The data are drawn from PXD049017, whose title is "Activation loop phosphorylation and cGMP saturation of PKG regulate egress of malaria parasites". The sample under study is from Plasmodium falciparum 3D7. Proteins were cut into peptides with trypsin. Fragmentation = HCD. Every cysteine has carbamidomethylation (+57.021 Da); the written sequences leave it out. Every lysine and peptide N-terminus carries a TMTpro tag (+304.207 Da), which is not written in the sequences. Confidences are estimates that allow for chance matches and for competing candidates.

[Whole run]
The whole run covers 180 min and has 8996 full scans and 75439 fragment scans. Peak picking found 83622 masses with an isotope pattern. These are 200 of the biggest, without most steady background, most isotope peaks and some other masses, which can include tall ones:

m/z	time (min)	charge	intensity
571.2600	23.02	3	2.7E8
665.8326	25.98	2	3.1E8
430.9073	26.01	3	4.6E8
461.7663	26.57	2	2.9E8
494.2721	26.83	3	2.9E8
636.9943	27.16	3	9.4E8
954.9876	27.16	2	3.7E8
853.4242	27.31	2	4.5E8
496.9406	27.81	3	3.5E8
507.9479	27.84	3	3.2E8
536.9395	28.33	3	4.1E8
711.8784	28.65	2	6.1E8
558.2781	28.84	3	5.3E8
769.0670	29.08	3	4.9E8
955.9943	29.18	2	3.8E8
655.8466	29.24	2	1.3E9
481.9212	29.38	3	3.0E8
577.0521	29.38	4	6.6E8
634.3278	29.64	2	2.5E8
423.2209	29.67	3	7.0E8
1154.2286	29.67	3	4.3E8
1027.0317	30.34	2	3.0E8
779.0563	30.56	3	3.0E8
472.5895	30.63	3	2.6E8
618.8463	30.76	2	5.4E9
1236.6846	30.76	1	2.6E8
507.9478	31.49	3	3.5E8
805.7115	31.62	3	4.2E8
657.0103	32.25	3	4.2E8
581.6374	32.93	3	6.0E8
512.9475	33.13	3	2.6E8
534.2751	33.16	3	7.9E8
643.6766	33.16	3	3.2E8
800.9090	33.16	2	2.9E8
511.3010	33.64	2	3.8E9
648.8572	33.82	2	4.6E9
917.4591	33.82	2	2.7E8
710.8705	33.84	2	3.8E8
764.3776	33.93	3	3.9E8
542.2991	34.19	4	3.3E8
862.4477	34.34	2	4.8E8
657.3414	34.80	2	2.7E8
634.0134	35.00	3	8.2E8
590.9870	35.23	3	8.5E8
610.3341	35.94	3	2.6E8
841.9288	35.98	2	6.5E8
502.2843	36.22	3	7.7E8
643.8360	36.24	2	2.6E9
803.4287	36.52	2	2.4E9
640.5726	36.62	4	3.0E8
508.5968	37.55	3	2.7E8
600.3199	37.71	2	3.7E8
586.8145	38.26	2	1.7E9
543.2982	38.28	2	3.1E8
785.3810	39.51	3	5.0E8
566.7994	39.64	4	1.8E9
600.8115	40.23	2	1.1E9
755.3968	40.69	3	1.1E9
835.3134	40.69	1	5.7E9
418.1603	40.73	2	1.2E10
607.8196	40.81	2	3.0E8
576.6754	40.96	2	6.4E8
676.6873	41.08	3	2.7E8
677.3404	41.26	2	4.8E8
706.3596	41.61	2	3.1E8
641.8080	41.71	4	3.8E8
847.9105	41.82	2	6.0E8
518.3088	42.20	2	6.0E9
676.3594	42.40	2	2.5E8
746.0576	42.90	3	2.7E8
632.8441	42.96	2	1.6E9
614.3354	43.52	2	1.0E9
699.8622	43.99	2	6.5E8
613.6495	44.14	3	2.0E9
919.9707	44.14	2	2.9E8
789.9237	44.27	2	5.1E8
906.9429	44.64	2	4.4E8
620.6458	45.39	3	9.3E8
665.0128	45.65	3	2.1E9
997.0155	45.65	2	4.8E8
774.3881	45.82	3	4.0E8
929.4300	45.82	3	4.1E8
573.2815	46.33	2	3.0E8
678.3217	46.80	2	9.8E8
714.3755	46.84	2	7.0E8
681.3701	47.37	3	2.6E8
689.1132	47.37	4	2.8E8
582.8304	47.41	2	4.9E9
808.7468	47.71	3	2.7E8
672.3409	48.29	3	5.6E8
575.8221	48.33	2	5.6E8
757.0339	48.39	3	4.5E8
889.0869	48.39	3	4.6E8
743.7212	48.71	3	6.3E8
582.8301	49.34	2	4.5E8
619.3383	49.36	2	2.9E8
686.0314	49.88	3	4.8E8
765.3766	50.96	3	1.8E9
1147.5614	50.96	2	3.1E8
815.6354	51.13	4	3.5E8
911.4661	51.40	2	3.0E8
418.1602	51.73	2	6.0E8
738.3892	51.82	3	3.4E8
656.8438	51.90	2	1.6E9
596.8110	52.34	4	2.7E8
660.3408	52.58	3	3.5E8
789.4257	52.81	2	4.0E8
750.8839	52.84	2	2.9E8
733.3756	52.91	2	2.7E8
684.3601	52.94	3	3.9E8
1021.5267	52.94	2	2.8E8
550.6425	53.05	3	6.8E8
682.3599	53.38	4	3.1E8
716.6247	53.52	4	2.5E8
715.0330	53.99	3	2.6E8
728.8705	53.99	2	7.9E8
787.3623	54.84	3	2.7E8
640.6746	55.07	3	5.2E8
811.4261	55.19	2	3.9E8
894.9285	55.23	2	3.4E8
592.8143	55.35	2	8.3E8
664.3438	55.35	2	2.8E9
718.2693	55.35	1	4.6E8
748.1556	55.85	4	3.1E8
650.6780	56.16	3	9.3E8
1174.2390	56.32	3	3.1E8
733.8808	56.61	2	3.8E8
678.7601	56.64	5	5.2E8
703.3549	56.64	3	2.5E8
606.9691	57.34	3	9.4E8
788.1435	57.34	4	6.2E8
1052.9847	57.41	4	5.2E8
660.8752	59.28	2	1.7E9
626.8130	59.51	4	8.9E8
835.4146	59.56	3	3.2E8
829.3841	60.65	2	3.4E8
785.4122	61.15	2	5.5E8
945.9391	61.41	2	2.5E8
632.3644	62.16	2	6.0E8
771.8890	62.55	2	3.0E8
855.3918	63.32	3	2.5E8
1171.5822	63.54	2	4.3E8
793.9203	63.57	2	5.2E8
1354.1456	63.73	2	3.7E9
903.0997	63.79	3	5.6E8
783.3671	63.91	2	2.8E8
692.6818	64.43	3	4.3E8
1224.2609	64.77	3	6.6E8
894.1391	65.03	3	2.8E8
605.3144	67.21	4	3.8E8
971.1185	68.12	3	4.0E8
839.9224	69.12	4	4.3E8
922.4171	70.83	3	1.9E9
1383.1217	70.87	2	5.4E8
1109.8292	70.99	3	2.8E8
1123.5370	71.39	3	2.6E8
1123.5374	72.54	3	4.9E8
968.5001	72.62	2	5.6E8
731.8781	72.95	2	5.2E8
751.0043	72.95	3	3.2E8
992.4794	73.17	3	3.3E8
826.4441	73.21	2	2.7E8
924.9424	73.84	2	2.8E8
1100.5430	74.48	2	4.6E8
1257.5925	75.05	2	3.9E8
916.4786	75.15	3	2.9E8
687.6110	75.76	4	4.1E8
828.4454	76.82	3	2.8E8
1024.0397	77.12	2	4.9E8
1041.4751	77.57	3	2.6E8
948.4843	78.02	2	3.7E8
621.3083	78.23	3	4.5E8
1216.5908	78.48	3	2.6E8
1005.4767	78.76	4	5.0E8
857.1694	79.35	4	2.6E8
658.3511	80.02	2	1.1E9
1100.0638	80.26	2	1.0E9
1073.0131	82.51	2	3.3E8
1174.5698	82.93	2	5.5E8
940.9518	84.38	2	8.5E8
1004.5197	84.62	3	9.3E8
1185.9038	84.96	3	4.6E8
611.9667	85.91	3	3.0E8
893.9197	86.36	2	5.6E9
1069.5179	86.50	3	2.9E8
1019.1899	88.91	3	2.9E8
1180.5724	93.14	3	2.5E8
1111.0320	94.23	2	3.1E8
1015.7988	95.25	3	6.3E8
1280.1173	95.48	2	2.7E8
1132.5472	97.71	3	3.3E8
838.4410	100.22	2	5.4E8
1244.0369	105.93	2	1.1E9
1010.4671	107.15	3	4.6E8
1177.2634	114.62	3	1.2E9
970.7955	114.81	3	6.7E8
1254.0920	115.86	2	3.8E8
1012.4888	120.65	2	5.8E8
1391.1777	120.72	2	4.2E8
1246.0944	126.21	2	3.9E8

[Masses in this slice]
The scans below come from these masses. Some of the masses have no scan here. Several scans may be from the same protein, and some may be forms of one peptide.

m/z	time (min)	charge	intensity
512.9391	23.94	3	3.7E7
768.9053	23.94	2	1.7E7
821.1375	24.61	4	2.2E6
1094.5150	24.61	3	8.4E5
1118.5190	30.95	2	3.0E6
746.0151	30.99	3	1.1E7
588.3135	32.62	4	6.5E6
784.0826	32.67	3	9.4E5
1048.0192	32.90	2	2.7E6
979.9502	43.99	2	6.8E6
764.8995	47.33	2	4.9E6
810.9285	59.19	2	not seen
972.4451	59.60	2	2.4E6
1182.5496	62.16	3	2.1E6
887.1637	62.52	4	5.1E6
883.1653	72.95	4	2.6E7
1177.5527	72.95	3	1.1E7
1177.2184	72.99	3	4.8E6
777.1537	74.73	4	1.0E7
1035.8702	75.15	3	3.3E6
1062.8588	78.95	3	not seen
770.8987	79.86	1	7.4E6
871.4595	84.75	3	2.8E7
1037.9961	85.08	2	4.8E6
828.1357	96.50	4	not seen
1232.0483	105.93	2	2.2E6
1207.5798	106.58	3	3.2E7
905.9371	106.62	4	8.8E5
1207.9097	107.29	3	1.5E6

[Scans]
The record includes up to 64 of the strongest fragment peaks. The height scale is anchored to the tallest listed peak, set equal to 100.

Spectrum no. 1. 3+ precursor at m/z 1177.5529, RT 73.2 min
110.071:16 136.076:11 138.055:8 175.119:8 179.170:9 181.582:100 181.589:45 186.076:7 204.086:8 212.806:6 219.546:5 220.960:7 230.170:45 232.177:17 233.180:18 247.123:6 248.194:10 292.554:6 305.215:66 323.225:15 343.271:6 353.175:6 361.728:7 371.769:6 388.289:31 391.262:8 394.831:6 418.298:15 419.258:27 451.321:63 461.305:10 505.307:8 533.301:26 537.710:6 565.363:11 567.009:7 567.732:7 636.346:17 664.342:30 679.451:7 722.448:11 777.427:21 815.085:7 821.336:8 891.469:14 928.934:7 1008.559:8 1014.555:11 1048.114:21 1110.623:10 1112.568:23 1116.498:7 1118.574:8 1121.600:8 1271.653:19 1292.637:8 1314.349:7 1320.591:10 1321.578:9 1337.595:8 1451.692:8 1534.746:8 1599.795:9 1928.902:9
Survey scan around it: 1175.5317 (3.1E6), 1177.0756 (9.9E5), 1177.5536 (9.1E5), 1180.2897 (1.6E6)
Proposed sequence: NNMINS[Phospho]EDDIKT[Phospho]DQEYERDK via the M+1 peak
Confidence: 90%
Alternative assignments: n/a
Protein: Erythrocyte membrane protein pfemp3 (PF3D7_1133200, Q8II32)
Fragment annotation:
305.215  cleaved tag
451.321  y1+
664.342  b3+
419.258  b1+
533.301  b2+
777.427  b4+
1271.653  y7+
636.346  a3+
891.469  b5+
722.448  y3+
136.076  Imm-Y
1014.555  y5+
391.262  a1+
505.307  a2+
361.728  y3++

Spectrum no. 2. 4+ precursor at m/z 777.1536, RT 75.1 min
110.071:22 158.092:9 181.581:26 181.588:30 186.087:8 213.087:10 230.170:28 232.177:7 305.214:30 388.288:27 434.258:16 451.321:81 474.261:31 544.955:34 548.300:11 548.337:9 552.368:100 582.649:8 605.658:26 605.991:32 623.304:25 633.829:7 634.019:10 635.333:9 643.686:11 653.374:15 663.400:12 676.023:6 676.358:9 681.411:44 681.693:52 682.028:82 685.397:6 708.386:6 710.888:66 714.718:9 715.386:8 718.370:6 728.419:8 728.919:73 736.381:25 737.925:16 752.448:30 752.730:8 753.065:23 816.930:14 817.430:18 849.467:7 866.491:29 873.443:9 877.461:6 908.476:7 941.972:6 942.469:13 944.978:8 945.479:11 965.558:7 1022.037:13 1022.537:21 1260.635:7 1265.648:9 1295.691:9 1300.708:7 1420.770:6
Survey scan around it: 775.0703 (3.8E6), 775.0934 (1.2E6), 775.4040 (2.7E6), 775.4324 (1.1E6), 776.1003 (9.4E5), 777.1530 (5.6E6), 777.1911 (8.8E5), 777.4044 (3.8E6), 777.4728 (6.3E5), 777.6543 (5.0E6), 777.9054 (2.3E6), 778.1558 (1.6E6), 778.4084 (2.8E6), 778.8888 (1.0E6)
Proposed sequence: ENSTHKDPDLS[Phospho]LDVNAETK
Confidence: 99%
Alternative assignments: n/a
Protein: Erythrocyte membrane protein pfemp3 (PF3D7_1133200, Q8II32)
Fragment annotation:
552.368  y2+
451.321  y1+
710.888  b7++
681.411  y3+
544.955  b9+++
474.261  b7+++
305.214  cleaved tag
752.448  y4+
866.491  y5+
736.381  b4+
110.071  Imm-H
1022.537  b13-H3PO4++ isotope
817.430  b9++ isotope
434.258  b1+
653.374  b6++
816.930  b9++
1022.037  b13-H3PO4++
663.400  y3-H2O+
548.300  b2+
213.087  int DP
635.333  b3+
873.443  b5+
548.337  int KD
158.092  int NA-CO
582.649  b10+++
186.087  int NA
849.467  y5-NH3+
965.558  y6+
685.397  int HKD
1420.770  b7+
718.370  b4-H2O+
708.386  a4+

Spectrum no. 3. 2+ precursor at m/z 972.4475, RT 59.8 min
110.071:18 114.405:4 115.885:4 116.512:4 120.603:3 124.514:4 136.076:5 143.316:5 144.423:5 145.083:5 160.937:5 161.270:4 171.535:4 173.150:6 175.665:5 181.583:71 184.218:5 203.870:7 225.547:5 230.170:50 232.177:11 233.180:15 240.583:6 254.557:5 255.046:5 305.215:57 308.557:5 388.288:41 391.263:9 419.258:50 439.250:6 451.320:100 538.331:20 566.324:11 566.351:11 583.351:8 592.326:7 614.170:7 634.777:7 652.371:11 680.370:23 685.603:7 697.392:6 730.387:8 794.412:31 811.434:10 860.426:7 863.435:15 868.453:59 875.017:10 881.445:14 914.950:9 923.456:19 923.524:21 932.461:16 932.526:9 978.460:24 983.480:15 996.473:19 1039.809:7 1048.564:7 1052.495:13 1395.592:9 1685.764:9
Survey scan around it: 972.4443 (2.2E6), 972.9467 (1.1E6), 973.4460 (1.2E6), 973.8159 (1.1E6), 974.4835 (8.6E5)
Proposed sequence: NFNNS[Phospho]N[Deamidated]GNMDK
Confidence: 90%
Alternative assignments: n/a
Protein: Erythrocyte membrane protein pfemp3 (PF3D7_1133200, Q8II32)
Fragment annotation:
451.320  y1+
868.453  y5+
305.215  cleaved tag
419.258  b1+
794.412  b4+
978.460  b6-H3PO4+
680.370  b3+
538.331  a2+
923.456  precursor-H3PO4++
863.435  b5-H3PO4+
983.480  y6+
1052.495  y7-H3PO4+
566.351  y2+
566.324  b2+
652.371  a3+
811.434  y4+
391.263  a1+
1395.592  b10-H3PO4+
697.392  y3+

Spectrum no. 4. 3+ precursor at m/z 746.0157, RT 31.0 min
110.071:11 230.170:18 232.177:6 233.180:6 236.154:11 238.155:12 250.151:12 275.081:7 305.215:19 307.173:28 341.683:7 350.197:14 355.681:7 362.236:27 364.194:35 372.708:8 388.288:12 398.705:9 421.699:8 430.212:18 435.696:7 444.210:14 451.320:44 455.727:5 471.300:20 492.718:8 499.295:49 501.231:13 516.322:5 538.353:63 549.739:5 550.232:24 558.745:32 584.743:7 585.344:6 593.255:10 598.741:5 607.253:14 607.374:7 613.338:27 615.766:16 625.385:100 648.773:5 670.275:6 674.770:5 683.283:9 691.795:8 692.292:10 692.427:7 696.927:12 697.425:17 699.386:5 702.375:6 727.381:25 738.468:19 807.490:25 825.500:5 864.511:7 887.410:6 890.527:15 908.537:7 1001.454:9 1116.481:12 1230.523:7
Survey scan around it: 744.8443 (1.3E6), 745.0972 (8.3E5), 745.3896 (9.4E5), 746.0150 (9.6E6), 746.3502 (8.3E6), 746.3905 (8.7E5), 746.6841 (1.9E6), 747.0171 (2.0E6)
Proposed sequence: GHNNCNDNTS[Phospho]LSSK
Confidence: 55%
Alternative assignments: GHNNCNDNT[Phospho]SLSSK, 45%
Positional isomers that this scan does not fully resolve.
Protein: Erythrocyte membrane protein pfemp3 (PF3D7_1133200, Q8II32)
Fragment annotation, assuming the first:
625.385  y3+
538.353  y2+
499.295  b2+
451.320  y1+
364.194  b4++
558.745  b7++
307.173  b3++
613.338  b3+
362.236  b1+
807.490  y5-H3PO4+
727.381  b4+
550.232  b7-NH3++
471.300  a2+
305.215  cleaved tag
738.468  y4+
615.766  b8++
444.210  b5++
607.253  b8-NH3++
501.231  b6++
1116.481  b7+
250.151  b2++
110.071  Imm-H
1001.454  b6+
492.718  b6-NH3++
275.081  int NC
1230.523  b8+
607.374  y3-H2O+
355.681  b4-NH3++
908.537  y6-H3PO4+
435.696  b5-NH3++
585.344  a3+
887.410  b5+
549.739  b7-H2O++
699.386  a4+

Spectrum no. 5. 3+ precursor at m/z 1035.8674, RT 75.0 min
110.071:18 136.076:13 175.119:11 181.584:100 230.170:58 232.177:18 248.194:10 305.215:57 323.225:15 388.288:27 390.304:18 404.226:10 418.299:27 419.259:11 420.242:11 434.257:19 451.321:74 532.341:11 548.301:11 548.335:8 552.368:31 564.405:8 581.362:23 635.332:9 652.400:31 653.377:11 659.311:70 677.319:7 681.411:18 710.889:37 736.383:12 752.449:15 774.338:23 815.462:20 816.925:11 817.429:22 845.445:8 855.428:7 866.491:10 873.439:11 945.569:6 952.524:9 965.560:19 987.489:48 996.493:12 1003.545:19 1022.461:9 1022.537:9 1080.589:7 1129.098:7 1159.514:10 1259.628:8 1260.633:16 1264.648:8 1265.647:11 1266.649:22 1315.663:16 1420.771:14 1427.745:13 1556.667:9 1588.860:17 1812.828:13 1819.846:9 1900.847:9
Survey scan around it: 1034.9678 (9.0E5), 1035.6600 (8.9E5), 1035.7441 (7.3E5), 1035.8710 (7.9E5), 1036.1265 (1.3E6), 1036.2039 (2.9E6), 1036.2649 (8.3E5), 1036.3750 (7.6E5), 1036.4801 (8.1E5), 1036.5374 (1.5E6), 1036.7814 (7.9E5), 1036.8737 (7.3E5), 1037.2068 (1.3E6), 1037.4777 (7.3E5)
Same neutral mass as scan 2, at another charge and at about the same time. Shared peaks include scan 2's b7++, b9++, y1+, y2+, y3+, y4+, y5+ and y6+.
Proposed sequence: ENSTHKDPDLS[Phospho]LDVNAETK
Confidence: 99%
Alternative assignments: n/a
Protein: Erythrocyte membrane protein pfemp3 (PF3D7_1133200, Q8II32)
Fragment annotation:
451.321  y1+
305.215  cleaved tag
710.889  b7++
552.368  y2+
434.257  b1+
965.560  y6+
681.411  y3+
110.071  Imm-H
752.449  y4+
1420.771  b7+
736.383  b4+
548.301  b2+
816.925  b9++
653.377  b6++
873.439  b5+
866.491  y5+
635.332  b3+
845.445  a5+
1080.589  y7+
855.428  b5-H2O+

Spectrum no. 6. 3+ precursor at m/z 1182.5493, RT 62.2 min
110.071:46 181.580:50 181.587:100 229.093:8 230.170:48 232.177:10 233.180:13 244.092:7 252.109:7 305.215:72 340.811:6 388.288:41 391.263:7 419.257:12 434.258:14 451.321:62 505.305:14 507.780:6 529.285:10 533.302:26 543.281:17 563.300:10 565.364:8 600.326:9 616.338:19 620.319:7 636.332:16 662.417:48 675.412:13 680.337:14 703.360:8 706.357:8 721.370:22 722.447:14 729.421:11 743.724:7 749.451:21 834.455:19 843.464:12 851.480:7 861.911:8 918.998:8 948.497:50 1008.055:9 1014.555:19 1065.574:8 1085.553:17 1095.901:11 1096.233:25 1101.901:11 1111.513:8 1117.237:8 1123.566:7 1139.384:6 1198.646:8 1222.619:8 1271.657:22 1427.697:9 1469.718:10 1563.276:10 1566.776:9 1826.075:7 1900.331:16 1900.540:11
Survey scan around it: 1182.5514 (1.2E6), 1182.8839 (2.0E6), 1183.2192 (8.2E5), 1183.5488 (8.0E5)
Proposed sequence: NNM[Oxidation]INS[Phospho]EDDIKT[Phospho]DQEYERDK
Confidence: 99%
Alternative assignments: n/a
Protein: Erythrocyte membrane protein pfemp3 (PF3D7_1133200, Q8II32)
Fragment annotation:
305.215  cleaved tag
451.321  y1+
533.302  b2+
1271.657  y7+
1014.555  y5+
616.338  b3-CH4SO+
636.332  y7++
505.305  a2+
722.447  y3+
680.337  b3+
419.257  b1+
843.464  b5-CH4SO+
729.421  b4-CH4SO+
1469.718  y9-H3PO4+
563.300  y6-H2O++
1008.055  y11-H3PO4++
1065.574  y12-H3PO4++
391.263  a1+
507.780  y5++

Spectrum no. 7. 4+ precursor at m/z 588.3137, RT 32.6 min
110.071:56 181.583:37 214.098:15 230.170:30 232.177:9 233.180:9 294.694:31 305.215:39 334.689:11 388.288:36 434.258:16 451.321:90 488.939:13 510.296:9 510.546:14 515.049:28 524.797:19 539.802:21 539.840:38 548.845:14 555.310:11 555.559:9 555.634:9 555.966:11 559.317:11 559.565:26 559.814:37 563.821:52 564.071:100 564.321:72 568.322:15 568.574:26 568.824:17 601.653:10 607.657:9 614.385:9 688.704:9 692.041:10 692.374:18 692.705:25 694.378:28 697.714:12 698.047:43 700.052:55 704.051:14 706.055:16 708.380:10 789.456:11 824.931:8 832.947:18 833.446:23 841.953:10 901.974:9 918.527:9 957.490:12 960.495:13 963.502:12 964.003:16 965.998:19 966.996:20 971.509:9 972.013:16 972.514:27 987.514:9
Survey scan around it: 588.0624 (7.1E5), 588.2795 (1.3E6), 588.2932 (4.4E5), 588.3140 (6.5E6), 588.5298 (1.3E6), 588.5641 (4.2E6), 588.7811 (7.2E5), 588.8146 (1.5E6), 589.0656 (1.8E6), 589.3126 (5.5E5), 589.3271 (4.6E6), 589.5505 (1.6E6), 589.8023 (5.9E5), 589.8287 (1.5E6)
Proposed sequence: ERKEES[Phospho]NSNHK
Confidence: 85%
Alternative assignments: ERKEESNS[Phospho]NHK, 15%
Positional isomers that this scan does not fully resolve.
Protein: Erythrocyte membrane protein pfemp3 (PF3D7_1133200, Q8II32)
Fragment annotation, assuming the first:
564.071  precursor-H3PO4++++ isotope
451.321  y1+
564.321  precursor-H3PO4++++ 2nd isotope
110.071  Imm-H
563.821  precursor-H3PO4++++
305.215  cleaved tag
294.694  y2++
972.514  y6-H3PO4+
833.446  b9-H3PO4++ isotope
832.947  b9-H3PO4++
434.258  b1+
789.456  y4+

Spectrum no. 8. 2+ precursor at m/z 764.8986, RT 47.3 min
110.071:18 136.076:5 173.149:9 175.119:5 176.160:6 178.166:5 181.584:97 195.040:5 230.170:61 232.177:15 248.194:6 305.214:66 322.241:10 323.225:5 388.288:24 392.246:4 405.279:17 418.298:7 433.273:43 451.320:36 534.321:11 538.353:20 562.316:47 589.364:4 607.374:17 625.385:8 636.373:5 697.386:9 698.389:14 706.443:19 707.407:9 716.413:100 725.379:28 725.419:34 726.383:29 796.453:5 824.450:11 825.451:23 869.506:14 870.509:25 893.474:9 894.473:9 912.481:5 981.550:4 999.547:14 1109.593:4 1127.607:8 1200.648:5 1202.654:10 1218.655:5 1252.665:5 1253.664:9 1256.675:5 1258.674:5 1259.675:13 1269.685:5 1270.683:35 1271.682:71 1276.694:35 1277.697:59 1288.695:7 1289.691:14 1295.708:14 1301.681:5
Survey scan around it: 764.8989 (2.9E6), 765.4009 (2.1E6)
Proposed sequence: QEYVS[Phospho]SK
Confidence: 98%
Alternative assignments: n/a
Protein: Erythrocyte membrane protein pfemp3 (PF3D7_1133200, Q8II32)
Fragment annotation:
305.214  cleaved tag
562.316  b2+
433.273  b1+
451.320  y1+
725.379  b3+
538.353  y2+
706.443  y4-H3PO4+
607.374  y3-H3PO4+
405.279  a1+
869.506  y5-H3PO4+
534.321  a2+
824.450  b4+
894.473  b5-H3PO4+ isotope
893.474  b5-H3PO4+
697.386  a3+
136.076  Imm-Y
796.453  a4+

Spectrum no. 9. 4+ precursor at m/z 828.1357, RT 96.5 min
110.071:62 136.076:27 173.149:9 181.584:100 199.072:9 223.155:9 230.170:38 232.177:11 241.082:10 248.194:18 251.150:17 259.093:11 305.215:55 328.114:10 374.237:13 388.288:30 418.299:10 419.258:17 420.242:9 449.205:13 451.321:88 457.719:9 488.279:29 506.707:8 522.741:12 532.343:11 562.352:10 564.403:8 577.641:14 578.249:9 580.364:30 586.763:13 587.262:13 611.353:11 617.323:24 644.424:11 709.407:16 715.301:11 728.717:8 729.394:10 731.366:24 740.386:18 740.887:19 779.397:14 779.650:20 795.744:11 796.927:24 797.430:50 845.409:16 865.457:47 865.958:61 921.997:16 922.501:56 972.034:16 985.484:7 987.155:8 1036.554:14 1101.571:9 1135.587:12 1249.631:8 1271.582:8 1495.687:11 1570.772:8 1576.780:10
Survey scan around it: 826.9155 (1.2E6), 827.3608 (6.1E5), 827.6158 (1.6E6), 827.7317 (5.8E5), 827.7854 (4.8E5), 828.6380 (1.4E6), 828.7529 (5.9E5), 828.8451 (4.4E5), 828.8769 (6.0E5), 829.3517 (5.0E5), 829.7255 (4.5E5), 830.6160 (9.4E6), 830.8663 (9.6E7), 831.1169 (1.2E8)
Proposed sequence: S[Phospho]NENNS[Phospho]EEVIHLLRENEEEEK
Confidence: 99%
Alternative assignments: n/a
Protein: Erythrocyte membrane protein pfemp3 (PF3D7_1133200, Q8II32)
Fragment annotation:
451.321  y1+
110.071  Imm-H
865.958  y11++ isotope
305.215  cleaved tag
865.457  y11++
580.364  y2+
488.279  b2-H3PO4+
731.366  b4-H3PO4+
796.927  y10++
617.323  b3-H3PO4+
740.887  y9++ isotope
740.386  y9++
709.407  y3+
921.997  y12++
845.409  b5-H3PO4+
715.301  b3+
562.352  y2-H2O+

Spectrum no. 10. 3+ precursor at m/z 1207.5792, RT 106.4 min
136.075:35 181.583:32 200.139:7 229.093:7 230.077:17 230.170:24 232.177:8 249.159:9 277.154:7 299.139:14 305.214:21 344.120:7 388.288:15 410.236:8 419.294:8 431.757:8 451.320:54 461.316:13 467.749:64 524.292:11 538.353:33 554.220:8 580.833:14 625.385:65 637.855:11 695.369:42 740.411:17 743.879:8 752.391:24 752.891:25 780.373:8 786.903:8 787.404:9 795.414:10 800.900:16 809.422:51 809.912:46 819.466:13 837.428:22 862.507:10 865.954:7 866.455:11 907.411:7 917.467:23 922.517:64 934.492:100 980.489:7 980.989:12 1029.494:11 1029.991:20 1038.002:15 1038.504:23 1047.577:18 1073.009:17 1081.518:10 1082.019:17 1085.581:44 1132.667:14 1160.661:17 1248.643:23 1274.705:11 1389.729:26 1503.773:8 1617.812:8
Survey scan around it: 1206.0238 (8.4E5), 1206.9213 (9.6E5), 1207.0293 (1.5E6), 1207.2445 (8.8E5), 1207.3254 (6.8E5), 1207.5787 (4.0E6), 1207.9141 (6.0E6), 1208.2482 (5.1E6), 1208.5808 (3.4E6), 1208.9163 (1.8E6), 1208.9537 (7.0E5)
Proposed sequence: RQTEDILNDNNINDDSLYYLS[Phospho]DSSK
Confidence: 99%
Alternative assignments: n/a
Protein: Erythrocyte membrane protein pfemp3 (PF3D7_1133200, Q8II32)
Fragment annotation:
934.492  b5+
625.385  y3+
922.517  y6-H3PO4+
467.749  b5++
451.320  y1+
1085.581  y7-H3PO4+
695.369  b9++
136.075  Imm-Y
538.353  y2+
1389.729  b9+
752.891  b10++ isotope
752.391  b10++
917.467  b5-NH3+
1038.504  b15++ isotope
1248.643  y8-H3PO4+
305.214  cleaved tag
1029.991  b15-NH3++ isotope
1047.577  b6+
740.411  y4+
230.077  int ND
1082.019  b16++ isotope
1073.009  b16-NH3++
1160.661  b7+
800.900  b11-NH3++
1038.002  b15++
1132.667  a7+
580.833  b7++
461.316  b1+
819.466  b4+
980.989  b14++ isotope
1274.705  b8+
524.292  b6++
1029.494  b15-NH3++
637.855  b8++
866.455  b12++ isotope
1081.518  b16++
249.159  int LY-CO
1617.812  b11+
743.879  b10-NH3++
410.236  b4++
1503.773  b10+
980.489  b14++
907.411  y5+
865.954  b12++
277.154  int LY
344.120  int NDN
229.093  int NN

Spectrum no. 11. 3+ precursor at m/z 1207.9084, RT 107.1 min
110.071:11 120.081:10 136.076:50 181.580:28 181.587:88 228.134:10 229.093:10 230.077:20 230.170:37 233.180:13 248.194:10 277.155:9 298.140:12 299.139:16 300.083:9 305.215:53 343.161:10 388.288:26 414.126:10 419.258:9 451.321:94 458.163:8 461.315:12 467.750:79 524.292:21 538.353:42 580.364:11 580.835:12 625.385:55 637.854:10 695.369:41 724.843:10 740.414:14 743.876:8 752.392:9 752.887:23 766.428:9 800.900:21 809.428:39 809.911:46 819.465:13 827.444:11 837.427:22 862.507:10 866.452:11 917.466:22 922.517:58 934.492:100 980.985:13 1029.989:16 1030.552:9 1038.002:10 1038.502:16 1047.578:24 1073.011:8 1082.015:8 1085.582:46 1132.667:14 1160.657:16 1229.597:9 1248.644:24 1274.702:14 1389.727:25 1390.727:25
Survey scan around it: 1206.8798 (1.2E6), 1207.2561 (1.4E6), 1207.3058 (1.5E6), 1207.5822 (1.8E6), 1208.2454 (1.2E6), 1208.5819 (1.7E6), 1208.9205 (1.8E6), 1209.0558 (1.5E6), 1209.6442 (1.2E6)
Proposed sequence: RQTEDILNDNNINDDSLYYLS[Phospho]DSSK via the M+1 peak
Confidence: 95%
Alternative assignments: n/a
Protein: Erythrocyte membrane protein pfemp3 (PF3D7_1133200, Q8II32)
Fragment annotation:
934.492  b5+
451.321  y1+
467.750  b5++
922.517  y6-H3PO4+
625.385  y3+
305.215  cleaved tag
136.076  Imm-Y
1085.582  y7-H3PO4+
538.353  y2+
695.369  b9++
809.428  y5-H3PO4+
1390.727  b9+ isotope
1389.727  b9+
1248.644  y8-H3PO4+
1047.578  b6+
752.887  b10++ isotope
917.466  b5-NH3+
524.292  b6++
800.900  b11-NH3++
230.077  int ND
1038.502  b15++ isotope
1160.657  b7+
740.414  y4+
1132.667  a7+
1274.702  b8+
819.465  b4+
580.835  b7++
461.315  b1+
229.093  int NN
343.161  int LND
1038.002  b15++
228.134  int LN
637.854  b8++
752.392  b10++
277.155  int LY
1030.552  b6-NH3+
1073.011  b16-NH3++
743.876  b10-NH3++
458.163  int NDNN

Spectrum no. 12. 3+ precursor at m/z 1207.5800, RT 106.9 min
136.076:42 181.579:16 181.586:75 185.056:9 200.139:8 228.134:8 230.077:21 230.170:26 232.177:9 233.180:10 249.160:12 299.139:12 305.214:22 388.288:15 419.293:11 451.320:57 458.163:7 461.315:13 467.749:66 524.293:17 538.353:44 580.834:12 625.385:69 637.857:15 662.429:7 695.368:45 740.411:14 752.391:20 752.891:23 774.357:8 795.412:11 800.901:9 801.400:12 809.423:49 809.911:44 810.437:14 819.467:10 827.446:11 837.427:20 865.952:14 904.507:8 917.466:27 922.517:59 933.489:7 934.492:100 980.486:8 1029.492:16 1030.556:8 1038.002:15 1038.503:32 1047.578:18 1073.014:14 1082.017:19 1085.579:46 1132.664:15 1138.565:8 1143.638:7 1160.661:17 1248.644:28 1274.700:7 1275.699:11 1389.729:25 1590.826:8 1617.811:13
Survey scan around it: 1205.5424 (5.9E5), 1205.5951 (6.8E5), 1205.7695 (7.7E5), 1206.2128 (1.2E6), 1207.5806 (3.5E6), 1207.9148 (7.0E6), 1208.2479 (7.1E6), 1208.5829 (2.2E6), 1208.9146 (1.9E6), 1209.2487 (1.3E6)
The same precursor as scan 10 and at about the same time. The peaks in common include scan 10's b11+, b12++, b14++, b15++, y1+, y2+, y3+ and y4+.
Proposed sequence: RQTEDILNDNNINDDSLYYLS[Phospho]DSSK
Confidence: 99%
Alternative assignments: n/a
Protein: Erythrocyte membrane protein pfemp3 (PF3D7_1133200, Q8II32)
Fragment annotation:
934.492  b5+
625.385  y3+
467.749  b5++
922.517  y6-H3PO4+
451.320  y1+
1085.579  y7-H3PO4+
695.368  b9++
538.353  y2+
136.076  Imm-Y
1038.503  b15++ isotope
1248.644  y8-H3PO4+
917.466  b5-NH3+
1389.729  b9+
752.891  b10++ isotope
305.214  cleaved tag
230.077  int ND
752.391  b10++
1047.578  b6+
1160.661  b7+
524.293  b6++
1029.492  b15-NH3++
1038.002  b15++
637.857  b8++
1132.664  a7+
865.952  b12++
740.411  y4+
1073.014  b16-NH3++
1617.811  b11+
461.315  b1+
580.834  b7++
801.400  b11-NH3++ isotope
819.467  b4+
800.901  b11-NH3++
980.486  b14++
228.134  int LN
200.139  int LN-CO
1030.556  b6-NH3+
458.163  int NDNN
1143.638  b7-NH3+
1274.700  b8+
662.429  a3+

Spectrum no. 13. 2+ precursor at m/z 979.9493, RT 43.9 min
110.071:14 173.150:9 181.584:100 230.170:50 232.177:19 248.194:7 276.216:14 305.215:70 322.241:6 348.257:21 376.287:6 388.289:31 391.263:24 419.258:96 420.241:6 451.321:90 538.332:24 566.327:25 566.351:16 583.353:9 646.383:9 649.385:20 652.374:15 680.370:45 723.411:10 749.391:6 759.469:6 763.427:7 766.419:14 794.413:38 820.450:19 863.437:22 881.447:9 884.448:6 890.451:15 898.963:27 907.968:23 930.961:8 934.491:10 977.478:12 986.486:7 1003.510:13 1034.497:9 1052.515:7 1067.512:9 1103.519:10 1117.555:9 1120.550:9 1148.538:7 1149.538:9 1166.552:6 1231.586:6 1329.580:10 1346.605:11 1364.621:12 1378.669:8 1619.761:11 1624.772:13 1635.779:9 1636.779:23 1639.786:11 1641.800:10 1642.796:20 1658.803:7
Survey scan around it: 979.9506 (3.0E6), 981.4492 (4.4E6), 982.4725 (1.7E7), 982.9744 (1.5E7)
Against scan 3, this peptide measures about 15.00 Da heavier. The peaks in common include scan 3's b1+, b2+, b3+, b4+, y1+ and y2+.
Proposed sequence: NFNNS[Phospho]NGNM[Oxidation]DK
Confidence: 99%
Alternative assignments: n/a
Protein: Erythrocyte membrane protein pfemp3 (PF3D7_1133200, Q8II32)
Fragment annotation:
419.258  b1+
451.321  y1+
305.215  cleaved tag
680.370  b3+
794.413  b4+
566.327  b2+
391.263  a1+
538.332  a2+
863.437  b5-H3PO4+
649.385  y3-CH4SO+
820.450  y5-CH4SO+
566.351  y2+
652.374  a3+
766.419  a4+
977.478  b6-H3PO4+
934.491  y6-CH4SO+
1329.580  y9-CH4SO+
1149.538  b8-H3PO4+ isotope
1067.512  y7-H3PO4+
1034.497  b7-H3PO4+
930.961  precursor-H3PO4++
763.427  y4-CH4SO+
1148.538  b8-H3PO4+
884.448  y5+

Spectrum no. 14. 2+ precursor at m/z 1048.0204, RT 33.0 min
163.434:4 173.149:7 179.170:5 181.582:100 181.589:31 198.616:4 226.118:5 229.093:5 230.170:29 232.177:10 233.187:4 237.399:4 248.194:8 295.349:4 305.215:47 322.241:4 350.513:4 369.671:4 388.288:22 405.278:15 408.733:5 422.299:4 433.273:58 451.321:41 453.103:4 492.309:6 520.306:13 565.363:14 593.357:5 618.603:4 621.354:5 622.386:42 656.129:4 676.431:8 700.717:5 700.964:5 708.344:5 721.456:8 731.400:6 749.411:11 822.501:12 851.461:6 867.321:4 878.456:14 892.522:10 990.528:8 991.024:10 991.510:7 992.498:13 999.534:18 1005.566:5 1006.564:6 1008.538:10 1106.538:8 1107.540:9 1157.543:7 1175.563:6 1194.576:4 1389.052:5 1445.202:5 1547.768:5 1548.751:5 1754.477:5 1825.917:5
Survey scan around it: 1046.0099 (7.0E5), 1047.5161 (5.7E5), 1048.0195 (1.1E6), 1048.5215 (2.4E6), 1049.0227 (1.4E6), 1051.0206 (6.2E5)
Proposed sequence: QSTQENNS[Phospho]TVGNK
Confidence: 99%
Alternative assignments: n/a
Protein: Erythrocyte membrane protein pfemp3 (PF3D7_1133200, Q8II32)
Fragment annotation:
433.273  b1+
305.215  cleaved tag
622.386  y3+
451.321  y1+
405.278  a1+
878.456  b5+
565.363  y2+
520.306  b2+
992.498  b6+
822.501  y5+
749.411  b4+
1107.540  b7+ isotope
1106.538  b7+
721.456  y4+
1175.563  b8-H3PO4+
1006.564  y7-H3PO4+ isotope
492.309  a2+
731.400  b4-H2O+
1005.566  y7-H3PO4+
621.354  b3+
593.357  a3+

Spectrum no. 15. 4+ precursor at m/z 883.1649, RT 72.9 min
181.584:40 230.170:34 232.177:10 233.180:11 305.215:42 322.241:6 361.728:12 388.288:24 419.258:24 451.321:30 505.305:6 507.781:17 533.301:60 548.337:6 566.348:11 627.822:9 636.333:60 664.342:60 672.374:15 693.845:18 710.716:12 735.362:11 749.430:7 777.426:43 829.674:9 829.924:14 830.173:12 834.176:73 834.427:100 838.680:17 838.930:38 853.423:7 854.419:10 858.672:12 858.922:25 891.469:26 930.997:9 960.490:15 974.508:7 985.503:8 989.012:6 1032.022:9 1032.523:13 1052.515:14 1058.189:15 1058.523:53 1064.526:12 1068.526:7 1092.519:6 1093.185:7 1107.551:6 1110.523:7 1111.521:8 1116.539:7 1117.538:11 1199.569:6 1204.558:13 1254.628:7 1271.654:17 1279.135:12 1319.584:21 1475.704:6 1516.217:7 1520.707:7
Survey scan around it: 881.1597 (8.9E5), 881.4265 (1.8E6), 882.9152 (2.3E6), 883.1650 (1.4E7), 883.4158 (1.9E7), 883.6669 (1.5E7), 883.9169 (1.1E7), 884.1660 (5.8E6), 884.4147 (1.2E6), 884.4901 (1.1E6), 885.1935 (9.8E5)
Compared with scan 6, this peptide measures about 16.00 Da lighter. Shared peaks include scan 6's b1+, b2+, y1+, y5++, y7+ and y7++. Shifted by that mass: scan 6's b3+ to 664.342.
Proposed sequence: NNMINS[Phospho]EDDIKT[Phospho]DQEYERDK
Confidence: 99%
Alternative assignments: n/a
Protein: Erythrocyte membrane protein pfemp3 (PF3D7_1133200, Q8II32)
Fragment annotation:
664.342  b3+
533.301  b2+
636.333  y7++
777.426  b4+
305.215  cleaved tag
451.321  y1+
891.469  b5+
858.922  precursor-H3PO4++++ isotope
419.258  b1+
1319.584  b9-H3PO4+
693.845  y8++
1271.654  y7+
507.781  y5++
960.490  b6-H3PO4+
1204.558  b8-H3PO4+
361.728  y3++
858.672  precursor-H3PO4++++
566.348  y2+
735.362  y9-H3PO4++
627.822  y7-NH3++
749.430  a4+
1254.628  y7-NH3+
548.337  y2-H2O+
505.305  a2+

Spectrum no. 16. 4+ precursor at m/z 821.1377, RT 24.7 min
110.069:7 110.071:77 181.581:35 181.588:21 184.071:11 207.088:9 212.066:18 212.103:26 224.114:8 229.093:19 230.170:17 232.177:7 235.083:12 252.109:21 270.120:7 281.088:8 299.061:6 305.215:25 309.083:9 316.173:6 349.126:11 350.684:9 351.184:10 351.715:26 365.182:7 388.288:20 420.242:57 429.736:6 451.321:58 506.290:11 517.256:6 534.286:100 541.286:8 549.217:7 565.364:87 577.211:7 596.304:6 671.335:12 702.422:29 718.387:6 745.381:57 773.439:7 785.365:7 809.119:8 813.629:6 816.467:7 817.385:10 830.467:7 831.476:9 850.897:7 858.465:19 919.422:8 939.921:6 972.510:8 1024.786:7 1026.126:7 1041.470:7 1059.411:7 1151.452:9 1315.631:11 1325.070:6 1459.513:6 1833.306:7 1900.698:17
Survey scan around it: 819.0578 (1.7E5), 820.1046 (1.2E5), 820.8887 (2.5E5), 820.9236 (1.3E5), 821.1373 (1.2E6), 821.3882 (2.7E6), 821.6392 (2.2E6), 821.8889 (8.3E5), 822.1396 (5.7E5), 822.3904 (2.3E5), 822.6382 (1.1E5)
Proposed sequence: DNPNINNNN[Deamidated]NHNNTNNNNNNHNK
Confidence: 25%
Alternative assignments: DNPNINNN[Deamidated]NNHNNTNNNNNNHNK, 10%; DNPNINN[Deamidated]NNNHNNTNNNNNNHNK, 10%; DNPNINNNNN[Deamidated]HNNTNNNNNNHNK, 5%; something unlisted, 50%
Protein: Erythrocyte membrane protein pfemp3 (PF3D7_1133200, Q8II32), if the peptide is right
Fragment annotation, assuming the first:
534.286  b2+
565.364  y2+
110.071  Imm-H
451.321  y1+
745.381  b4+
420.242  b1+
702.422  y3+
212.103  int NP
351.715  y3++
305.215  cleaved tag
252.109  int NH
229.093  int NN
858.465  b5+
1315.631  b9+
506.290  a2+
972.510  b6+
224.114  int NH-CO
816.467  y4+
1041.470  y15++
830.467  a5+
517.256  b2-NH3+
939.921  b14-NH3++

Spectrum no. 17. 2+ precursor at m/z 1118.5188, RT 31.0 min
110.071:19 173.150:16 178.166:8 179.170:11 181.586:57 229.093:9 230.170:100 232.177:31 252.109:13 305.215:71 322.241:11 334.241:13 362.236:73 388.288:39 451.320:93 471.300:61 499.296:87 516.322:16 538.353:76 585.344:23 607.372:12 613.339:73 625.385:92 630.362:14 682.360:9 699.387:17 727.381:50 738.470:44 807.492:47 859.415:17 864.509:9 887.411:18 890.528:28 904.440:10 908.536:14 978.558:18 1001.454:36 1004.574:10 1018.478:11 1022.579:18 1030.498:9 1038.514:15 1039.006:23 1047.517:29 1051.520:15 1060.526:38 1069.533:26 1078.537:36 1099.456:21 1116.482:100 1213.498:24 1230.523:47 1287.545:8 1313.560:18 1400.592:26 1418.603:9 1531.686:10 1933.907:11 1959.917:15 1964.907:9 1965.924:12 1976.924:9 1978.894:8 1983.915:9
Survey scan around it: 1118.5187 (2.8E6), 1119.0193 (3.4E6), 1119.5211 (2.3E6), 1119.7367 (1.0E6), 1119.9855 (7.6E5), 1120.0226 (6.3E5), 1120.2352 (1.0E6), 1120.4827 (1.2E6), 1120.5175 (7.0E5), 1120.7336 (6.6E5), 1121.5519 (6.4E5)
Proposed sequence: GHNNCNDNTS[Phospho]LSSK
Confidence: 95%
Alternative assignments: n/a
Protein: Erythrocyte membrane protein pfemp3 (PF3D7_1133200, Q8II32)
Fragment annotation:
1116.482  b7+
451.320  y1+
625.385  y3+
499.296  b2+
538.353  y2+
613.339  b3+
362.236  b1+
305.215  cleaved tag
471.300  a2+
727.381  b4+
807.492  y5-H3PO4+
1230.523  b8+
738.470  y4+
1001.454  b6+
1400.592  b10-H3PO4+
1069.533  precursor-H3PO4++
1213.498  b8-NH3+
585.344  a3+
1099.456  b7-NH3+
110.071  Imm-H
1022.579  y7-H3PO4+
887.411  b5+
1313.560  b9-H2O+
859.415  a5+
699.387  a4+
908.536  y6-H3PO4+
334.241  a1+
252.109  int HN
607.372  y3-H2O+
229.093  int NN

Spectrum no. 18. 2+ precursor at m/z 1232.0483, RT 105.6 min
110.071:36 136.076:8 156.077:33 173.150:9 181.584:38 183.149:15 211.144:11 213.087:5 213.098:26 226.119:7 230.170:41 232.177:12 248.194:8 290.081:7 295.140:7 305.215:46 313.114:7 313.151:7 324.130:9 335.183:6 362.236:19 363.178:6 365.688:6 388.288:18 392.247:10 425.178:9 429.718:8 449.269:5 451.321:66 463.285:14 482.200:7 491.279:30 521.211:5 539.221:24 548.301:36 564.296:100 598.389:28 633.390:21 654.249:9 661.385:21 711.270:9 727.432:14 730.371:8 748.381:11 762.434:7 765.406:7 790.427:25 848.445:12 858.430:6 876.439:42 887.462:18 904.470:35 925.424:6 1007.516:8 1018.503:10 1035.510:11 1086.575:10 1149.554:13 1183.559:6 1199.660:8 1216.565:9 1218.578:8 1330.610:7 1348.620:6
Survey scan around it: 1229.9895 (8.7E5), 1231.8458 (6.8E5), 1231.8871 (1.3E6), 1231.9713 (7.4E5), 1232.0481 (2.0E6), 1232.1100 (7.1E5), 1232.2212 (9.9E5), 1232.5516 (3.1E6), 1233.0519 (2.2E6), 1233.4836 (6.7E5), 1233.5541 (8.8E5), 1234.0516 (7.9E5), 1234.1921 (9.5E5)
Proposed sequence: GEGLENMNS[Phospho]EMCEFK
Confidence: 99%
Alternative assignments: n/a
Protein: Erythrocyte membrane protein pfemp3 (PF3D7_1133200, Q8II32)
Fragment annotation:
451.321  y1+
305.215  cleaved tag
548.301  b3+
904.470  b6+
491.279  b2+
598.389  y2+
790.427  b5+
633.390  a4+
661.385  b4+
362.236  b1+
887.462  y4+
727.432  y3+
463.285  a2+
1149.554  b8+
1035.510  b7+
1018.503  y5+
1216.565  y7-H3PO4+
1218.578  b9-H3PO4+
1007.516  a7+
762.434  a5+
1330.610  y8-H3PO4+

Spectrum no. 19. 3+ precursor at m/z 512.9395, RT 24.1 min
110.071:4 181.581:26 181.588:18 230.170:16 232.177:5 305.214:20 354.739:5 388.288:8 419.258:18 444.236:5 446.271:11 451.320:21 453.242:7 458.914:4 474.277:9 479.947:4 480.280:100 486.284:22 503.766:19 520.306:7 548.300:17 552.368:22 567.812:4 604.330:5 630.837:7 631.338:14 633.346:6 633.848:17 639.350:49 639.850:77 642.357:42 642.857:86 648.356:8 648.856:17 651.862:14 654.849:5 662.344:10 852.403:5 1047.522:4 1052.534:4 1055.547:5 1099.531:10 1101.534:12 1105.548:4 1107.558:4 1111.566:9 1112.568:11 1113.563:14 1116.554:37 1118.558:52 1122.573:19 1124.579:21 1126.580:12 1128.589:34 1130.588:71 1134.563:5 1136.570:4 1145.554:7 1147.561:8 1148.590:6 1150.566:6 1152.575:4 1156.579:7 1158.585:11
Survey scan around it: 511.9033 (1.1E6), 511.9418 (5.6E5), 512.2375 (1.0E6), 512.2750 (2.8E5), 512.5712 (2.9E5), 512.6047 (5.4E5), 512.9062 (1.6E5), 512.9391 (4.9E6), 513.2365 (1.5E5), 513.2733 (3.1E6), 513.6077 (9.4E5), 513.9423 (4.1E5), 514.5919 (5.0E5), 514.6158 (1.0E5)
Proposed sequence: NENS[Phospho]RTK
Confidence: 99%
Alternative assignments: n/a
Protein: Erythrocyte membrane protein pfemp3 (PF3D7_1133200, Q8II32)
Fragment annotation:
480.280  precursor-H3PO4+++
1118.558  y6+
552.368  y2+
451.320  y1+
305.214  cleaved tag
419.258  b1+
548.300  b2+
1101.534  y6-NH3+
446.271  y5-H3PO4++
662.344  b3+
520.306  a2+
444.236  b5-H3PO4++
354.739  y3++

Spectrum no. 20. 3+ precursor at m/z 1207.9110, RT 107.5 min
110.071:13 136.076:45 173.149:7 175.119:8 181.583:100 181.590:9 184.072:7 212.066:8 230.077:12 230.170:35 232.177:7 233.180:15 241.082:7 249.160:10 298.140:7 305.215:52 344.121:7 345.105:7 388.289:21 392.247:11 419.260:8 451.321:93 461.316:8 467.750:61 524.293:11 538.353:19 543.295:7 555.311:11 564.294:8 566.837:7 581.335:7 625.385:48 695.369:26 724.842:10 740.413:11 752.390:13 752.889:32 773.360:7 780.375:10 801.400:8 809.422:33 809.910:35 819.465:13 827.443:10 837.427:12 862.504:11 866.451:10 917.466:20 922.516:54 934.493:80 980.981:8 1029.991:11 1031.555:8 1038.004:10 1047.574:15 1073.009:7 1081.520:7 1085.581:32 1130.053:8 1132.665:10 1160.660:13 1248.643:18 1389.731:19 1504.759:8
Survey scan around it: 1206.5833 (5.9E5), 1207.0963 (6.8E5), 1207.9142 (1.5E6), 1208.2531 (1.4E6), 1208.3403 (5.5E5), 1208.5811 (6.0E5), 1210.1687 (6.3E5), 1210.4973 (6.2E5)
Proposed sequence: RQTEDILNDNNINDDSLYYLS[Phospho]DSSK via the M+1 peak
Confidence: 99%
Alternative assignments: n/a
Protein: Erythrocyte membrane protein pfemp3 (PF3D7_1133200, Q8II32)
Fragment annotation:
451.321  y1+
934.493  b5+
467.750  b5++
922.516  y6-H3PO4+
305.215  cleaved tag
625.385  y3+
136.076  Imm-Y
1085.581  y7-H3PO4+
752.889  b10++ isotope
695.369  b9++
917.466  b5-NH3+
1389.731  b9+
538.353  y2+
1248.643  y8-H3PO4+
1047.574  b6+
752.390  b10++
1160.660  b7+
819.465  b4+
230.077  int ND
740.413  y4+
524.293  b6++
1038.004  b15++
1132.665  a7+
461.316  b1+
1081.520  b16++
543.295  y7-H3PO4++
1073.009  b16-NH3++
345.105  int NDD
344.121  int NDN

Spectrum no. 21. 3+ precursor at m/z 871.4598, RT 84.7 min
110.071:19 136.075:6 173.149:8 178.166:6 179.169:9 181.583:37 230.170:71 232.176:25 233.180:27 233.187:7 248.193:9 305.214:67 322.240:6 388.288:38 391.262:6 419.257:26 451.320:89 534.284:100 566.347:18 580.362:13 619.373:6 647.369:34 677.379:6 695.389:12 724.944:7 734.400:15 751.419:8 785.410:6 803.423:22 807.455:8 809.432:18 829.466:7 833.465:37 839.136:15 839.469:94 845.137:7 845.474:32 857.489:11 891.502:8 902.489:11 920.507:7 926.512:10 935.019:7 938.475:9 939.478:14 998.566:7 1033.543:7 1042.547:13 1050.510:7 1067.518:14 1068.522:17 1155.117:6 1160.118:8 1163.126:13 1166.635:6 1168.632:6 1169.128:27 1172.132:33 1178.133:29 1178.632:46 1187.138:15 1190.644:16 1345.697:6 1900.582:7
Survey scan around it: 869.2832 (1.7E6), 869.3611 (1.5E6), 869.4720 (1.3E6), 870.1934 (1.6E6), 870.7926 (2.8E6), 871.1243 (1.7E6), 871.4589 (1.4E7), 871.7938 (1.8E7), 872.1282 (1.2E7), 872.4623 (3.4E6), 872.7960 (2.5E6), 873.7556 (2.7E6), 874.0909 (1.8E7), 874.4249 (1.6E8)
Proposed sequence: NDISS[Phospho]VLKEENEDK
Confidence: 98%
Alternative assignments: n/a
Protein: Erythrocyte membrane protein pfemp3 (PF3D7_1133200, Q8II32)
Fragment annotation:
534.284  b2+
451.320  y1+
305.214  cleaved tag
647.369  b3+
419.257  b1+
803.423  b5-H3PO4+
809.432  y4+
566.347  y2+
1068.522  y6+ isotope
734.400  b4+
1067.518  y6+
695.389  y3+
938.475  y5+
391.262  a1+
677.379  y3-H2O+
619.373  a3+

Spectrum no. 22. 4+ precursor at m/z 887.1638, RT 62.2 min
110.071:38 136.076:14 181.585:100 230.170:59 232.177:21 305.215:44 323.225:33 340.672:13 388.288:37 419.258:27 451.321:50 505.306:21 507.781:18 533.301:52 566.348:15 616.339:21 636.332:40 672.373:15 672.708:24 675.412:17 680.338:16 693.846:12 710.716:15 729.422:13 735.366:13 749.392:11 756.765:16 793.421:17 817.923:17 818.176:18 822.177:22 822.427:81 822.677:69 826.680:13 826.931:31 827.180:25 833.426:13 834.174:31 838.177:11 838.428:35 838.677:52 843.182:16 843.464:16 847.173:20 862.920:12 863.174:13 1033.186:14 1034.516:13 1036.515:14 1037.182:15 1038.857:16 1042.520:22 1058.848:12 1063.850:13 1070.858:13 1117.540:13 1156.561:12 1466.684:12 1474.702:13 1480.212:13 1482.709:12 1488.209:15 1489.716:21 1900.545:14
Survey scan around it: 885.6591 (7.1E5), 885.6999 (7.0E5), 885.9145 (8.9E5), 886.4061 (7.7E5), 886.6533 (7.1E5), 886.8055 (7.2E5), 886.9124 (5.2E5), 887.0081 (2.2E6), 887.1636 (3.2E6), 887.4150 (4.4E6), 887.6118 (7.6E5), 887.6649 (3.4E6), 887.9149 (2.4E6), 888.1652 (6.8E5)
Same neutral mass as scan 6, at another charge and at about the same time. Shared peaks include that scan's b1+, b2+, b3+, y1+, y5++ and y7++.
Proposed sequence: NNM[Oxidation]INS[Phospho]EDDIKT[Phospho]DQEYERDK
Confidence: 99%
Alternative assignments: n/a
Protein: Erythrocyte membrane protein pfemp3 (PF3D7_1133200, Q8II32)
Fragment annotation:
533.301  b2+
451.321  y1+
305.215  cleaved tag
636.332  y7++
419.258  b1+
505.306  a2+
616.339  b3-CH4SO+
507.781  y5++
793.421  b4+
680.338  b3+
843.464  b5-CH4SO+
566.348  y2+
136.076  Imm-Y
729.422  b4-CH4SO+
735.366  y9-H3PO4++
693.846  y8++

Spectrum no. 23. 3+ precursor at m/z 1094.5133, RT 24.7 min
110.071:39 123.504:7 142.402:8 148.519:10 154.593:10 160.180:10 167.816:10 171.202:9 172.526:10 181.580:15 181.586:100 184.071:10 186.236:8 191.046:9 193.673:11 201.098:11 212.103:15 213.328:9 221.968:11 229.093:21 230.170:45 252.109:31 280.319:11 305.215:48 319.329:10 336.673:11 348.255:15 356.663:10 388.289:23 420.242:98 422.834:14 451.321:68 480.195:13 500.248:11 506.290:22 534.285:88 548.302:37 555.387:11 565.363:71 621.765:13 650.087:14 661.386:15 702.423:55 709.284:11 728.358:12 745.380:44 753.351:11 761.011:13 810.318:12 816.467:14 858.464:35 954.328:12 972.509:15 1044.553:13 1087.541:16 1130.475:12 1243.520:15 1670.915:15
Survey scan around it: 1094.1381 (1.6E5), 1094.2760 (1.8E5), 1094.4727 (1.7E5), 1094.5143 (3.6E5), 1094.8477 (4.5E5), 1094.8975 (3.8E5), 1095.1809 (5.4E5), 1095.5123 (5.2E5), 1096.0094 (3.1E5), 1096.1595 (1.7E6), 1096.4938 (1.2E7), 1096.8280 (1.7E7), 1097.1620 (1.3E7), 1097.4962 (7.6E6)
Proposed sequence: DNPNINN[Deamidated]NNNHNNTNNNNNNHNK
Confidence: 60%
Alternative assignments: DNPNINNNNNHNNTNNN[Deamidated]NNNHNK, 5%; something unlisted, 35%
Protein: Erythrocyte membrane protein pfemp3 (PF3D7_1133200, Q8II32), if the peptide is right
Fragment annotation, assuming the first:
420.242  b1+
534.285  b2+
565.363  y2+
451.321  y1+
702.423  y3+
305.215  cleaved tag
745.380  b4+
110.071  Imm-H
858.464  b5+
252.109  int NH
506.290  a2+
229.093  int NN
1087.541  b7+
972.509  b6+
212.103  int NP
816.467  y4+
1044.553  y6+
480.195  int NNNH
728.358  b4-NH3+
201.098  int NN-CO

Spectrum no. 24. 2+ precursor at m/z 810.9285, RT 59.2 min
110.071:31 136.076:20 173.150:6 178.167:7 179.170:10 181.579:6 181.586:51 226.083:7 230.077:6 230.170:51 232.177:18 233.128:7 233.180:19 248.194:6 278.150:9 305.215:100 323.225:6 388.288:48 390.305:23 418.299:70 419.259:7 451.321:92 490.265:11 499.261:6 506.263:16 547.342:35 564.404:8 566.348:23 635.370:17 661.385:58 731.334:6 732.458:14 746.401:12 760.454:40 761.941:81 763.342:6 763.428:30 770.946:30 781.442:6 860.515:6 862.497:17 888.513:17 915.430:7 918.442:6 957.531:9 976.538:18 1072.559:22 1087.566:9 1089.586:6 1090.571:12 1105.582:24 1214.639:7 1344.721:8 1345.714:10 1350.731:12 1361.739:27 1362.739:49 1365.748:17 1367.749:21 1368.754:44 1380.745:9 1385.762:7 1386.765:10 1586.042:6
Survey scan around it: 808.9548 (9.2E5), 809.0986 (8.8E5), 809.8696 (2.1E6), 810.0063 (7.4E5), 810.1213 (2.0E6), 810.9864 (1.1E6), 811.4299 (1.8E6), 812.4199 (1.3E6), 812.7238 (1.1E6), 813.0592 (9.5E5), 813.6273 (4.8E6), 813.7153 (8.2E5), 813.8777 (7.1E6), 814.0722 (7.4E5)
Proposed sequence: IENVQS[Phospho]DK
Confidence: 99%
Alternative assignments: n/a
Protein: Erythrocyte membrane protein pfemp3 (PF3D7_1133200, Q8II32)
Fragment annotation:
305.215  cleaved tag
451.321  y1+
761.941  precursor-H3PO4++
418.299  b1+
661.385  b3+
760.454  b4+
547.342  b2+
763.428  y4-H3PO4+
1105.582  y7-H3PO4+
566.348  y2+
390.305  a1+
1072.559  b7-H3PO4+
976.538  y6-H3PO4+
635.370  y3-H3PO4+
888.513  b5+
862.497  y5-H3PO4+
732.458  a4+
957.531  b6-H3PO4+
860.515  a5+

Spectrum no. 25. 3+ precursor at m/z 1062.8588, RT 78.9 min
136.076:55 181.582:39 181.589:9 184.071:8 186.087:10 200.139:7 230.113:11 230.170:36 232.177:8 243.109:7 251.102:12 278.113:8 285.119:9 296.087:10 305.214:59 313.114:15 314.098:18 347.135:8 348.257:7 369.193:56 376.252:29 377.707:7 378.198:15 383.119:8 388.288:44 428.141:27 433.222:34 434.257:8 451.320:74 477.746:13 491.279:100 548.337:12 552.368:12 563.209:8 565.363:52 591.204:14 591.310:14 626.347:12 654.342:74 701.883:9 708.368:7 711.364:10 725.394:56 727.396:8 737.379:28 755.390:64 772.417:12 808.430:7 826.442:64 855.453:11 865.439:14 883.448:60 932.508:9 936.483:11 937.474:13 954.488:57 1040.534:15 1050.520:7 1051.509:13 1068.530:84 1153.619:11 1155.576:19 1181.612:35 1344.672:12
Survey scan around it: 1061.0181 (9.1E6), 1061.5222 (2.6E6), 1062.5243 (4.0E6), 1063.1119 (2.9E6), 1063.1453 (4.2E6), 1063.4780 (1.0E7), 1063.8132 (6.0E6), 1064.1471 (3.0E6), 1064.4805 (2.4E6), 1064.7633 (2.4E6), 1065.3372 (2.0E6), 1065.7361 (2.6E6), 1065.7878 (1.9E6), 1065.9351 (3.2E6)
Proposed sequence: ENS[Phospho]THKDPDLS[Phospho]LDVNAETK via the M+1 peak
Confidence: 30%
Alternative assignments: ENST[Phospho]HKDPDLS[Phospho]LDVNAETK via the M+1 peak, 10%; something unlisted, 60%
Positional isomers that this scan does not fully resolve.
Protein: Erythrocyte membrane protein pfemp3 (PF3D7_1133200, Q8II32), if the peptide is right
Fragment annotation, assuming the first:
451.320  y1+
305.214  cleaved tag
737.379  y10++
552.368  y2+
701.883  b7-H3PO4++
434.257  b1+

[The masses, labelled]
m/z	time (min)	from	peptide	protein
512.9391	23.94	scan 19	NENS[Phospho]RTK	Erythrocyte membrane protein pfemp3 (Q8II32)
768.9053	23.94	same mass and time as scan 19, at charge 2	NENS[Phospho]RTK	Erythrocyte membrane protein pfemp3 (Q8II32)
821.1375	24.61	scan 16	DNPNINNNN[Deamidated]NHNNTNNNNNNHNK (only a guess)	Erythrocyte membrane protein pfemp3 (Q8II32), if the peptide is right
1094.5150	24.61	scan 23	DNPNINN[Deamidated]NNNHNNTNNNNNNHNK (uncertain)	Erythrocyte membrane protein pfemp3 (Q8II32), if the peptide is right
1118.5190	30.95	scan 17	GHNNCNDNTS[Phospho]LSSK	Erythrocyte membrane protein pfemp3 (Q8II32)
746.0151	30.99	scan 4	GHNNCNDNTS[Phospho]LSSK (site uncertain)	Erythrocyte membrane protein pfemp3 (Q8II32)
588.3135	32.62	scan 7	ERKEES[Phospho]NSNHK (site uncertain)	Erythrocyte membrane protein pfemp3 (Q8II32)
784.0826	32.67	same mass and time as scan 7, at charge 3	ERKEES[Phospho]NSNHK (site uncertain)	Erythrocyte membrane protein pfemp3 (Q8II32)
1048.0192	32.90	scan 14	QSTQENNS[Phospho]TVGNK	Erythrocyte membrane protein pfemp3 (Q8II32)
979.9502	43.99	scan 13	NFNNS[Phospho]NGNM[Oxidation]DK	Erythrocyte membrane protein pfemp3 (Q8II32)
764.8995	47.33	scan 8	QEYVS[Phospho]SK	Erythrocyte membrane protein pfemp3 (Q8II32)
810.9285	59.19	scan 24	IENVQS[Phospho]DK	Erythrocyte membrane protein pfemp3 (Q8II32)
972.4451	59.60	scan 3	NFNNS[Phospho]N[Deamidated]GNMDK	Erythrocyte membrane protein pfemp3 (Q8II32)
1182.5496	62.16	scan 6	NNM[Oxidation]INS[Phospho]EDDIKT[Phospho]DQEYERDK	Erythrocyte membrane protein pfemp3 (Q8II32)
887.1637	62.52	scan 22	NNM[Oxidation]INS[Phospho]EDDIKT[Phospho]DQEYERDK	Erythrocyte membrane protein pfemp3 (Q8II32)
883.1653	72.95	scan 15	NNMINS[Phospho]EDDIKT[Phospho]DQEYERDK	Erythrocyte membrane protein pfemp3 (Q8II32)
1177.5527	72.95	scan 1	NNMINS[Phospho]EDDIKT[Phospho]DQEYERDK via the M+1 peak	Erythrocyte membrane protein pfemp3 (Q8II32)
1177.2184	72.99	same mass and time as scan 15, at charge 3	NNMINS[Phospho]EDDIKT[Phospho]DQEYERDK	Erythrocyte membrane protein pfemp3 (Q8II32)
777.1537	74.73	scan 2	ENSTHKDPDLS[Phospho]LDVNAETK	Erythrocyte membrane protein pfemp3 (Q8II32)
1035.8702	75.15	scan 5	ENSTHKDPDLS[Phospho]LDVNAETK	Erythrocyte membrane protein pfemp3 (Q8II32)
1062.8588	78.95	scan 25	ENS[Phospho]THKDPDLS[Phospho]LDVNAETK via the M+1 peak (only a guess)	Erythrocyte membrane protein pfemp3 (Q8II32), if the peptide is right
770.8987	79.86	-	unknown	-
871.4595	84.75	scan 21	NDISS[Phospho]VLKEENEDK	Erythrocyte membrane protein pfemp3 (Q8II32)
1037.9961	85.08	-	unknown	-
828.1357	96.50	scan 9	S[Phospho]NENNS[Phospho]EEVIHLLRENEEEEK	Erythrocyte membrane protein pfemp3 (Q8II32)
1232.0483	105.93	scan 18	GEGLENMNS[Phospho]EMCEFK	Erythrocyte membrane protein pfemp3 (Q8II32)
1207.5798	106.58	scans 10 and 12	RQTEDILNDNNINDDSLYYLS[Phospho]DSSK	Erythrocyte membrane protein pfemp3 (Q8II32)
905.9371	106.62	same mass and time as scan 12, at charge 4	RQTEDILNDNNINDDSLYYLS[Phospho]DSSK	Erythrocyte membrane protein pfemp3 (Q8II32)
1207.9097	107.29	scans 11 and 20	RQTEDILNDNNINDDSLYYLS[Phospho]DSSK via the M+1 peak	Erythrocyte membrane protein pfemp3 (Q8II32)

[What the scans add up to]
- Scans 1, 2, 3, 4, 5, 6, 7, 8, 9, 10, 11, 12, 13, 14, 15, 17, 18, 19, 20, 21, 22 and 24: 13 peptides of Erythrocyte membrane protein pfemp3 (PF3D7_1133200, Q8II32). These scans cover residues 61-73, 98-108, 190-196, 677-696, 713-733, 763-770, 953-963, 1032-1038, 1257-1270, 1274-1292, 1321-1345, 1756-1770 and 1868-1881 of its 2072 residues. Scans 16, 23 and 25 may belong here too.